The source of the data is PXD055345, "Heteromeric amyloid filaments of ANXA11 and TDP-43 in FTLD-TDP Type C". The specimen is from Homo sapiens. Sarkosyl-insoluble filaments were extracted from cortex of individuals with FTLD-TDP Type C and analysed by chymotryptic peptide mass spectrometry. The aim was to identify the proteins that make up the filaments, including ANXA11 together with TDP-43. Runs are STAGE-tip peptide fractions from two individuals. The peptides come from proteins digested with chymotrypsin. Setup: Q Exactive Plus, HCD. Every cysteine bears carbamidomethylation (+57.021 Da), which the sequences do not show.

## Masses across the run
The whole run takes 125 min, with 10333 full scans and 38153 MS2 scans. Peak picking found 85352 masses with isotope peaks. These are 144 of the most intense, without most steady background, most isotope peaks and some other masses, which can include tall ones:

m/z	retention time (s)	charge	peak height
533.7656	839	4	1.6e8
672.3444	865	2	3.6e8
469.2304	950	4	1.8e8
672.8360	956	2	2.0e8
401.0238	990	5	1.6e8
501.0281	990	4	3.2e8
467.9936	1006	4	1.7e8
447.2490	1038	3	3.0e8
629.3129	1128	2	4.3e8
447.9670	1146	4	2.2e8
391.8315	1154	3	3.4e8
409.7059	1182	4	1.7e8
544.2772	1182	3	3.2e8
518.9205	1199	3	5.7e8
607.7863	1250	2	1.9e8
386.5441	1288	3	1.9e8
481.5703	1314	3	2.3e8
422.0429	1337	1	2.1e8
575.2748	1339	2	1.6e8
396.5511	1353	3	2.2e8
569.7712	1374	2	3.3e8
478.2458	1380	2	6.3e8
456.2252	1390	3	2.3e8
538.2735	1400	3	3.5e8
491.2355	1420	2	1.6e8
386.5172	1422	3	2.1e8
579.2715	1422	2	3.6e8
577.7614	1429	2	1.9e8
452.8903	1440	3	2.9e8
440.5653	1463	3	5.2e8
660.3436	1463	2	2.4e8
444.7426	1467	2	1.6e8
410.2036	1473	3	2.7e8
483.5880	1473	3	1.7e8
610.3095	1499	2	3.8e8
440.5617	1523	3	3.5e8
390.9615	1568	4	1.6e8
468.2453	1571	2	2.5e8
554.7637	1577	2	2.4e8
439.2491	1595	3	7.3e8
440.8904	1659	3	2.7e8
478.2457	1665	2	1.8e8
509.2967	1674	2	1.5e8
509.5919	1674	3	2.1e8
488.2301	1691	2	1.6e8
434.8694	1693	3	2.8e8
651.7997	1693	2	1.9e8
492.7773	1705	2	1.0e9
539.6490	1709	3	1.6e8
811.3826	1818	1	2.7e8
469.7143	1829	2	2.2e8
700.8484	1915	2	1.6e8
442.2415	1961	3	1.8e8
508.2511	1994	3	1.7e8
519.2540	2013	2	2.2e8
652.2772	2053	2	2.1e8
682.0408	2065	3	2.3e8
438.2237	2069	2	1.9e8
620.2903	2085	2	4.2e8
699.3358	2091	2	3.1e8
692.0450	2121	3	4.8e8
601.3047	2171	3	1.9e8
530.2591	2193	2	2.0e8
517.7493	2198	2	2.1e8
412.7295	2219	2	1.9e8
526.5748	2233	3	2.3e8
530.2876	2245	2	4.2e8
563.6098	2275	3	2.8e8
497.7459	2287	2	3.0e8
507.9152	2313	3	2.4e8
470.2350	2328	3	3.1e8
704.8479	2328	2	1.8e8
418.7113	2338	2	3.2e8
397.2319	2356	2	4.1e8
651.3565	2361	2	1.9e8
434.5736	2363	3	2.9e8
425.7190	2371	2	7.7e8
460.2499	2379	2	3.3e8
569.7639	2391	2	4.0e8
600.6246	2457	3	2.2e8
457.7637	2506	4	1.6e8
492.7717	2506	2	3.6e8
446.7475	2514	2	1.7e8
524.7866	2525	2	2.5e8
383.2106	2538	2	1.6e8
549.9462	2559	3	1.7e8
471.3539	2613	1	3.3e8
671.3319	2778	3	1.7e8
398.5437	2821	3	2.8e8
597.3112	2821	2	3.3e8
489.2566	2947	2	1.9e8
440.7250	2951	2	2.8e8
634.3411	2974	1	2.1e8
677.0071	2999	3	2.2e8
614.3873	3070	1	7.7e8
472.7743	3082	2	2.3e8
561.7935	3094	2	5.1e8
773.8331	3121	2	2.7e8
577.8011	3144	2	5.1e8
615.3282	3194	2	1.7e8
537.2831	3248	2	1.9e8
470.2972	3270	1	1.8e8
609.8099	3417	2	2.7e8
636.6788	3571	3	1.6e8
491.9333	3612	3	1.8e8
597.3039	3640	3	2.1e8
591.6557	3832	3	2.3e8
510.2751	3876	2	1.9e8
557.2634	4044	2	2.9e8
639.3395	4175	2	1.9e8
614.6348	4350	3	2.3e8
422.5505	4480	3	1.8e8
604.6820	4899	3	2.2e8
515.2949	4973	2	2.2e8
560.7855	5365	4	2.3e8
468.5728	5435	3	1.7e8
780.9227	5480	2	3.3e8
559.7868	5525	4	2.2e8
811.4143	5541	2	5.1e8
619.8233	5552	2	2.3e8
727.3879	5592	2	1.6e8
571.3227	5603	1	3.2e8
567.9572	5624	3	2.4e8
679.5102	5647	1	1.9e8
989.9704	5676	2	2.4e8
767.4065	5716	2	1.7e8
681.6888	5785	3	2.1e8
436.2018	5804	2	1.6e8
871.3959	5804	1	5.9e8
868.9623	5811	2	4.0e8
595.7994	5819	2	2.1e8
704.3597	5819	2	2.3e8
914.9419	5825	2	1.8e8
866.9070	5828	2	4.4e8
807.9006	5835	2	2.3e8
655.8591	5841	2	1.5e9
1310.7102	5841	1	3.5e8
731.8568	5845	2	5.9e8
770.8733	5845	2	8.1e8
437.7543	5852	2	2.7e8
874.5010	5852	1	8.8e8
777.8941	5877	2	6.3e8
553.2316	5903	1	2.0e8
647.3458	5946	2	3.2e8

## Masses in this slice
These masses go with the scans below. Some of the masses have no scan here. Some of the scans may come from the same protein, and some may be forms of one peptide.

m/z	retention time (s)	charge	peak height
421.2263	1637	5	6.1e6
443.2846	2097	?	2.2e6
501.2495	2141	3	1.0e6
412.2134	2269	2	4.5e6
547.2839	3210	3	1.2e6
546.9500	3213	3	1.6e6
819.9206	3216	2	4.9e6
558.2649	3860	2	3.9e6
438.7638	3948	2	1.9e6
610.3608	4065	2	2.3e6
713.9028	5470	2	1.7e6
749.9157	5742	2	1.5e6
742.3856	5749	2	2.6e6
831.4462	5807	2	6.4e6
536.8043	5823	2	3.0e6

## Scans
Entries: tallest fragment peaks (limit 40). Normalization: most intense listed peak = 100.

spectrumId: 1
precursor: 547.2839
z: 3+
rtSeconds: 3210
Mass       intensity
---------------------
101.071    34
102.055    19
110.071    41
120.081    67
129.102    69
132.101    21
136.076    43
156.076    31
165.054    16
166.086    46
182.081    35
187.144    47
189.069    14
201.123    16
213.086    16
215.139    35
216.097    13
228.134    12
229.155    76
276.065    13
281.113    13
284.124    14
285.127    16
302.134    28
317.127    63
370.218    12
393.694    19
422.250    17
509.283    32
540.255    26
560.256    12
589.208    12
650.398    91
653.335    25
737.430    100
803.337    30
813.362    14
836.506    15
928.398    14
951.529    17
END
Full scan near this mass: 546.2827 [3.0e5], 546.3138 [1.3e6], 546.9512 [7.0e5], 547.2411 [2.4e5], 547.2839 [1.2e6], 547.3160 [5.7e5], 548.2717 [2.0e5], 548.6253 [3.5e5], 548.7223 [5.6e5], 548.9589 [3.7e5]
Assignment: ITSEEQDVSPRPAPL via the M+1 peak
Confidence: 0.99
Source protein: Alpha-methylacyl-CoA racemase (AMACR, Q9UHK6)
Assignments: imm. Q 101.071 | imm. E 102.055 | y1 132.101 | a2 187.144 | b2 215.139 | y2 229.155 | int(DVS-H2O) 284.124 | int(DVS) 302.134 | int(PRPA) 422.250 | b5 560.256 | y6 650.398 | y7 737.430 | b7 803.337 | y8 836.506 | y9 951.529

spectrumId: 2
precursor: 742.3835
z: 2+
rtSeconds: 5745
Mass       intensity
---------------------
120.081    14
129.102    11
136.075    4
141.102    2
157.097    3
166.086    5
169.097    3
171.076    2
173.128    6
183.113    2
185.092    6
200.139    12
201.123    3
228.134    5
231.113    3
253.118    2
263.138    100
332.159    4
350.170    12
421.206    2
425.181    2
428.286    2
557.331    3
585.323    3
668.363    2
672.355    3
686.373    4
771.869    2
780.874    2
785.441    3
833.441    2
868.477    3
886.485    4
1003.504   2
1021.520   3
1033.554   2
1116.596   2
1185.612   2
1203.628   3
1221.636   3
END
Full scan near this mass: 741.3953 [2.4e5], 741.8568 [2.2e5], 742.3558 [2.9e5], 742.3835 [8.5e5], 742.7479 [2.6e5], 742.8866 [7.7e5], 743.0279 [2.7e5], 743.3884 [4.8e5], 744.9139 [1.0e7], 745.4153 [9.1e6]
Assignment: TVKVEDLTFTSPF
Confidence: 0.99
Source protein: Protein arginine N-methyltransferase 1 (PRMT1, Q99873)
Assignments: imm. F 120.081 | int(SP-CO) 157.097 | y1 166.086 | a2 173.128 | b2-H2O 183.113 | int(SP) 185.092 | b2 201.123 | y2 263.138 | y3-H2O 332.159 | y3 350.170 | b4 428.286 | b5 557.331 | b6 672.355 | b7 785.441 | b8-H2O 868.477 | b8 886.485 | b9 1033.554 | b10-H2O 1116.596 | b11-H2O 1203.628 | b11 1221.636

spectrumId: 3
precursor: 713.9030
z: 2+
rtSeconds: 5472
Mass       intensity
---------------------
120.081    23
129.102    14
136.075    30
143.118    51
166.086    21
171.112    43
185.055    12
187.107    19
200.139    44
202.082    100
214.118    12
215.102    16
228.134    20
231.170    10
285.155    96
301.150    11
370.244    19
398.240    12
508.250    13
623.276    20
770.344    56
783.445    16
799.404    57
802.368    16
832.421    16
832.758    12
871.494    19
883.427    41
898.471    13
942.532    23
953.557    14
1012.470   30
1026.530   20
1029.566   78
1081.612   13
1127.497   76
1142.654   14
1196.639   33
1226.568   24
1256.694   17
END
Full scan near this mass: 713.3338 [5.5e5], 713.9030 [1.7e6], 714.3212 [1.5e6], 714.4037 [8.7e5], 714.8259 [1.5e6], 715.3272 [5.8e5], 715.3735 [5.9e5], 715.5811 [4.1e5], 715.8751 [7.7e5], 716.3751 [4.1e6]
Assignment: AVNISAARGLQDVL
Confidence: 0.99
Source protein: T-complex protein 1 subunit zeta (CCT6A, P40227)
Assignments: a2 143.118 | b2 171.112 | y2 231.170 | b3 285.155 | a4 370.244 | b4 398.240 | b8 783.445 | y8 871.494 | y9 942.532 | b10 953.557 | y10 1029.566 | b11 1081.612 | y11 1142.654 | b12 1196.639 | y12 1256.694

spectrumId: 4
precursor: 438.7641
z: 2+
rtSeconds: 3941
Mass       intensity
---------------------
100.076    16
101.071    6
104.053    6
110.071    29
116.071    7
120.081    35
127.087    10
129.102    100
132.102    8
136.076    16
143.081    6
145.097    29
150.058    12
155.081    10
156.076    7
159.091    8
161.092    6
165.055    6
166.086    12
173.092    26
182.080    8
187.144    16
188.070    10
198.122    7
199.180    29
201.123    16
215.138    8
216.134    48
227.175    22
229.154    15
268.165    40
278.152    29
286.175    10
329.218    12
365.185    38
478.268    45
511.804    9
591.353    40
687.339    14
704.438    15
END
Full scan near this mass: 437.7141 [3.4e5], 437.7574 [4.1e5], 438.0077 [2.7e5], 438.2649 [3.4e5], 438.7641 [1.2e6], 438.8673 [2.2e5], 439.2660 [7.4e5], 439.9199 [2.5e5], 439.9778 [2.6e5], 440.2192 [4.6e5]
Assignment: ATIILSKM
Confidence: 0.99
Source protein: Microsomal glutathione S-transferase 1 (MGST1, P10620)
Assignments: imm. M 104.053 | a2 145.097 | y1 150.058 | b2-H2O 155.081 | b2 173.092 | b3-H2O 268.165 | y2 278.152 | b3 286.175 | int(LSK) 329.218 | y3 365.185 | y4 478.268 | y5 591.353 | y6 704.438

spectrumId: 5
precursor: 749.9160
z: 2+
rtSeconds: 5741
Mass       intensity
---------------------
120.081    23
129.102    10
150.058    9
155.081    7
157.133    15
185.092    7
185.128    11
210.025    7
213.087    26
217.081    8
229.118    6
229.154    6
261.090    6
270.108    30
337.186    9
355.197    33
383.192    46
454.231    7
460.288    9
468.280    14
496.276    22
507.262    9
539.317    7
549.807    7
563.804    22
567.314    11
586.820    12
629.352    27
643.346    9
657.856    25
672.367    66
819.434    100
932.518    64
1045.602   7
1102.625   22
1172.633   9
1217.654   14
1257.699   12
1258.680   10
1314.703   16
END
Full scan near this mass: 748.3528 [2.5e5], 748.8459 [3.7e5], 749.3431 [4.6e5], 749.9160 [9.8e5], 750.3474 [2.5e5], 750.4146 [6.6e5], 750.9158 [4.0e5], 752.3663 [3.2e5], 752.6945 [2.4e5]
Assignment: LAPDGLIFPDRATL
Confidence: 0.99
Source protein: Protein arginine N-methyltransferase 1 (PRMT1, Q99873)
Assignments: imm. F 120.081 | a2 157.133 | int(PD-CO) 185.092 | b2 185.128 | int(PD) 213.087 | int(PDG) 270.108 | int(PDGL) 383.192 | b5 454.231 | y4 460.288 | int(PDGLI) 496.276 | a6 539.317 | b6 567.314 | int(PDGLIF) 643.346 | y12 2+ 657.856 | y6 672.367 | y7 819.434 | y8 932.518 | y9 1045.602 | y10 1102.625 | y11 1217.654 | y12 1314.703

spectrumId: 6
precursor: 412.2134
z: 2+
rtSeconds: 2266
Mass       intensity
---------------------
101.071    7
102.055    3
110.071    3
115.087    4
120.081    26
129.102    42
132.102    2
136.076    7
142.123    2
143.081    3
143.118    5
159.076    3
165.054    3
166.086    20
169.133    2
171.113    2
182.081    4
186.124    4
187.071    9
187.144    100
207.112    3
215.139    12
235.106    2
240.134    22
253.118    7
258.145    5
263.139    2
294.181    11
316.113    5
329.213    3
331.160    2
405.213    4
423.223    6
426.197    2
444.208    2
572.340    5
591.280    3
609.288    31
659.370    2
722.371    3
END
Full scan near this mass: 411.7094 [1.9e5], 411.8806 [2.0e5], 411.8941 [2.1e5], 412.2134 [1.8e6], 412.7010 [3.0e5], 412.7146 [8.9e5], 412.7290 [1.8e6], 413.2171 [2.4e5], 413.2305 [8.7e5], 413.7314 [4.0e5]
Assignment: TLGEEKF
Confidence: 0.99
Source protein: T-complex protein 1 subunit zeta (CCT6A, P40227) (or a close relative)
Assignments: imm. E 102.055 | imm. F 120.081 | int(LG-CO) 143.118 | int(GE-CO) 159.076 | y1 166.086 | int(LG) 171.113 | int(GE) 187.071 | a2 187.144 | b2 215.139 | int(EK-H2O) 240.134 | int(EK) 258.145 | y2 294.181 | int(GEE) 316.113 | y3-H2O 405.213 | y3 423.223 | int(GEEK) 444.208 | y5-H2O 591.280 | y5 609.288 | y6 722.371

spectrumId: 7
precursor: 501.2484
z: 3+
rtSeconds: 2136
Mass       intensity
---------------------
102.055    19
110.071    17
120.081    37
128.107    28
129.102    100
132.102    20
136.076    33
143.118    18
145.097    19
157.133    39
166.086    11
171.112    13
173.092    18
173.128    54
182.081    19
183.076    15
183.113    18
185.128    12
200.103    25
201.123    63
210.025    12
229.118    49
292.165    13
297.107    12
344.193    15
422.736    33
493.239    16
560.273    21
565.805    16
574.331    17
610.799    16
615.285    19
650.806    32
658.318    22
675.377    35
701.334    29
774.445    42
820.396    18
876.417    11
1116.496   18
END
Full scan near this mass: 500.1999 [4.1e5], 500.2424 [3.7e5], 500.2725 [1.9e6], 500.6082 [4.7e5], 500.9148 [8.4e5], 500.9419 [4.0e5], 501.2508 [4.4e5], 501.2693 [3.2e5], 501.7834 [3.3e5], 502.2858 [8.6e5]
Assignment: VTAIEDRQYKDY via the M+1 peak
Confidence: 0.99
Source protein: Protein arginine N-methyltransferase 1 (PRMT1, Q99873)
Assignments: imm. E 102.055 | imm. Y 136.076 | a2 173.128 | y1 182.081 | b2-H2O 183.113 | b2 201.123 | y2 297.107 | y9 2+ 615.285 | y10 2+ 650.806 | y11 2+ 701.334 | y8 1116.496

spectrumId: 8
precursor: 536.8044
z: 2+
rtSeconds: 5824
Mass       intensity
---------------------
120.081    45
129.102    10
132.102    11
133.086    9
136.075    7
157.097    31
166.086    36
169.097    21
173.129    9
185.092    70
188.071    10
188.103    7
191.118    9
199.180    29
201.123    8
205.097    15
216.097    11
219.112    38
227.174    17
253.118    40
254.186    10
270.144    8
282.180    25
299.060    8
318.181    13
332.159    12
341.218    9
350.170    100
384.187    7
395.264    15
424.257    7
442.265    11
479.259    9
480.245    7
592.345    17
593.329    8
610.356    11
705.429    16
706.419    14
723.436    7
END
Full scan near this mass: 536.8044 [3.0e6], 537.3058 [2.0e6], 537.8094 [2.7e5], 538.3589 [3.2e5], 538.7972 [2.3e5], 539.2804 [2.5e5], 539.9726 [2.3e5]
Assignment: LLNTPAIPSF
Confidence: 0.99
Source protein: Alpha-methylacyl-CoA racemase (AMACR, Q9UHK6)
Assignments: imm. F 120.081 | int(PS-CO) 157.097 | y1 166.086 | int(PA) 169.097 | int(PS) 185.092 | int(NT-CO) 188.103 | a2 199.180 | int(NT) 216.097 | b2 227.174 | y2 253.118 | int(TPA) 270.144 | int(PAI) 282.180 | y3-H2O 332.159 | b3 341.218 | y3 350.170 | int(NTPA) 384.187 | b4-H2O 424.257 | b4 442.265 | b6-H2O 592.345 | b6-NH3 593.329 | b6 610.356 | b7-H2O 705.429 | b7-NH3 706.419 | b7 723.436

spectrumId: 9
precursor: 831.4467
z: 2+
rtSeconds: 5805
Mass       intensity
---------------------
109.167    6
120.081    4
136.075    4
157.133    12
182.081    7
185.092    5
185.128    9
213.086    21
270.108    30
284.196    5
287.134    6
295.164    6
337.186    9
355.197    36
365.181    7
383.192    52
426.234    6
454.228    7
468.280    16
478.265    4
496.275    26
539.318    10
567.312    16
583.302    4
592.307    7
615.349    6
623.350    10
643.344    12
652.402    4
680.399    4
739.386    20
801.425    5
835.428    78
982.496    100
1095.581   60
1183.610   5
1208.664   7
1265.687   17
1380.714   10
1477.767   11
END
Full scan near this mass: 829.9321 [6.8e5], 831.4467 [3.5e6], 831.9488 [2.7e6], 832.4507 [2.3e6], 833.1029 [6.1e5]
Relative to scan 5, this peptide measures about 163.06 Da heavier. Recurring here: scan 5's b2, b5 and b6. Shifted by that mass: scan 5's y4 to 623.350 (y5 here), y6 to 835.428 (y7 here), y7 to 982.496 (y8 here), y8 to 1095.581 (y9 here), y9 to 1208.664 (y10 here).
Assignment: LAPDGLIFPDRATLY
Confidence: 0.99
Source protein: Protein arginine N-methyltransferase 1 (PRMT1, Q99873)
Assignments: imm. F 120.081 | imm. Y 136.075 | a2 157.133 | y1 182.081 | int(PD-CO) 185.092 | b2 185.128 | int(PD) 213.086 | int(PDG) 270.108 | int(GLI) 284.196 | y2 295.164 | int(PDGL) 383.192 | a5 426.234 | b5 454.228 | int(PDGLI) 496.275 | a6 539.318 | b6 567.312 | y5 623.350 | int(PDGLIF) 643.344 | a7 652.402 | b7 680.399 | y13 2+ 739.386 | y7 835.428 | y8 982.496 | y9 1095.581 | y10 1208.664 | y11 1265.687 | y12 1380.714 | y13 1477.767

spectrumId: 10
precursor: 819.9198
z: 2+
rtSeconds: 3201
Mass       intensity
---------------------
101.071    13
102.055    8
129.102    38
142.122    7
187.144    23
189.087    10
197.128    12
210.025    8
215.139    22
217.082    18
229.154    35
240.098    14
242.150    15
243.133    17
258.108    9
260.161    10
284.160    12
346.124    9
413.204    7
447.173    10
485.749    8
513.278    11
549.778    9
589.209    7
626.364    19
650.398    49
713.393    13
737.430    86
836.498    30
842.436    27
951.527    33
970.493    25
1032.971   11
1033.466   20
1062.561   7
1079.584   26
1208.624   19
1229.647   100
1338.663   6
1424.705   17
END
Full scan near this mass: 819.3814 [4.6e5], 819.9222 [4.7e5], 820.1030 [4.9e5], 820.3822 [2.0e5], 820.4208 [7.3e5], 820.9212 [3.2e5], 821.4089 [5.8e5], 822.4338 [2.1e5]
Assignment: ITSEEQDVSPRPAPL
Confidence: 0.99
Source protein: Alpha-methylacyl-CoA racemase (AMACR, Q9UHK6)
Assignments: imm. Q 101.071 | imm. E 102.055 | a2 187.144 | int(TS) 189.087 | b2-H2O 197.128 | b2 215.139 | int(SE) 217.082 | y2 229.154 | int(EQ-H2O) 240.098 | int(EQ) 258.108 | b3-H2O 284.160 | int(SEE) 346.124 | b4-H2O 413.204 | int(TSEE) 447.173 | y6 650.398 | y7 737.430 | y8 836.498 | y9 951.527 | y10-NH3 1062.561 | y10 1079.584 | y11 1208.624 | y13 1424.705

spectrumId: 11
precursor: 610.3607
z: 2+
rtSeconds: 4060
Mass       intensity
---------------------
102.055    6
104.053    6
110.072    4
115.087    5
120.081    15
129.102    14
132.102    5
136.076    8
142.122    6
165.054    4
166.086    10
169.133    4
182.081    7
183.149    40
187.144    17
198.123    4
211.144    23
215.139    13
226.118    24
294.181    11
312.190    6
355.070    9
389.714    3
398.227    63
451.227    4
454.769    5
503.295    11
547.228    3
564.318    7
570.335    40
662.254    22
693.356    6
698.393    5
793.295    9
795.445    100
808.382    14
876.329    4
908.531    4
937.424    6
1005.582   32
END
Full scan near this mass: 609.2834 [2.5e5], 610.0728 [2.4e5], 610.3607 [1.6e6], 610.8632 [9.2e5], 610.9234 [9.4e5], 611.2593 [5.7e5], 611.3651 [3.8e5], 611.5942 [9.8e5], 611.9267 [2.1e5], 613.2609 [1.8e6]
Assignment: LTPLPQPNRAL
Confidence: 0.99
Source protein: Microsomal glutathione S-transferase 1 (MGST1, P10620)
Assignments: y1 132.102 | int(PL-CO) 183.149 | a2 187.144 | int(PQ-CO) 198.123 | int(PL) 211.144 | b2 215.139 | int(PQ) 226.118 | b3-H2O 294.181 | b3 312.190 | y7-NH3 2+ 389.714 | y7 2+ 398.227 | y8 2+ 454.769 | y9 2+ 503.295 | y5 570.335 | y6 698.393 | y7 795.445 | y8 908.531 | y9 1005.582

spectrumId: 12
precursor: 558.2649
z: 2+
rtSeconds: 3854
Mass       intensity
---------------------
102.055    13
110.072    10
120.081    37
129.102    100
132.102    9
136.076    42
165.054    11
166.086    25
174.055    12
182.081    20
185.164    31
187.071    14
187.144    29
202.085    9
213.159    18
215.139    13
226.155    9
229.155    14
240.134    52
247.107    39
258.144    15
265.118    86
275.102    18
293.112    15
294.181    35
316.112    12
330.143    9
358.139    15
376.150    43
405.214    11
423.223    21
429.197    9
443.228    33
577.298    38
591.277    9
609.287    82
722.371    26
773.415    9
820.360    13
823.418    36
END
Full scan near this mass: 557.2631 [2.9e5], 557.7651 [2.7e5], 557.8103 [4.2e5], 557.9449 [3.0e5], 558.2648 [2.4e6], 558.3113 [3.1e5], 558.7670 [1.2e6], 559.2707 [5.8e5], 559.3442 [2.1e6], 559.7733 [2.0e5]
Compared with scan 6, this peptide measures about 292.10 Da heavier. The peaks in common include that scan's y1, y2, y3, y5 and y6.
Assignment: EYTLGEEKF
Confidence: 0.99
Source protein: T-complex protein 1 subunit zeta (CCT6A, P40227) (or a close relative)
Assignments: a1 102.055 | imm. F 120.081 | imm. Y 136.076 | y1 166.086 | int(GE) 187.071 | int(TL-CO) 187.144 | int(TL) 215.139 | int(EK-H2O) 240.134 | int(EK) 258.144 | a2 265.118 | b2-H2O 275.102 | b2 293.112 | y2 294.181 | int(GEE) 316.112 | b3-H2O 376.150 | y3-H2O 405.214 | y3 423.223 | int(LGEE) 429.197 | y5-H2O 591.277 | y5 609.287 | y6 722.371 | y7 823.418

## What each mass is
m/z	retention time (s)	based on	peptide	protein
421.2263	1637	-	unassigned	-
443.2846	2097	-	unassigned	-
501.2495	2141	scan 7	VTAIEDRQYKDY via the M+1 peak	PRMT1
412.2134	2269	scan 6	TLGEEKF	CCT6A (or a close relative)
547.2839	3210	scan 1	ITSEEQDVSPRPAPL via the M+1 peak	AMACR
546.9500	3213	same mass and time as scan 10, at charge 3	ITSEEQDVSPRPAPL	AMACR
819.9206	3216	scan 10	ITSEEQDVSPRPAPL	AMACR
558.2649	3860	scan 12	EYTLGEEKF	CCT6A (or a close relative)
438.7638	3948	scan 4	ATIILSKM	MGST1
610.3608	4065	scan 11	LTPLPQPNRAL	MGST1
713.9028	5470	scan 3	AVNISAARGLQDVL	CCT6A
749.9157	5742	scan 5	LAPDGLIFPDRATL	PRMT1
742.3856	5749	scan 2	TVKVEDLTFTSPF	PRMT1
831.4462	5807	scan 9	LAPDGLIFPDRATLY	PRMT1
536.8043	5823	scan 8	LLNTPAIPSF	AMACR

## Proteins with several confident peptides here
- Scans 1, 8 and 10: 2 peptides of Alpha-methylacyl-CoA racemase (AMACR, Q9UHK6). These scans cover residues 316-340 of its 382 residues.
- Scans 2, 5, 7 and 9: 4 peptides of Protein arginine N-methyltransferase 1 (PRMT1, Q99873). These scans cover residues 185-211 and 259-271 of its 371 residues.
- Scans 3, 6 and 12: 3 peptides of T-complex protein 1 subunit zeta (CCT6A, P40227). These scans cover residues 21-34 and 352-360 of its 531 residues. 2 of the peptides could also come from a close relative.
- Scans 4 and 11: 2 peptides of Microsomal glutathione S-transferase 1 (MGST1, P10620). These scans cover residues 20-27 and 122-132 of its 155 residues.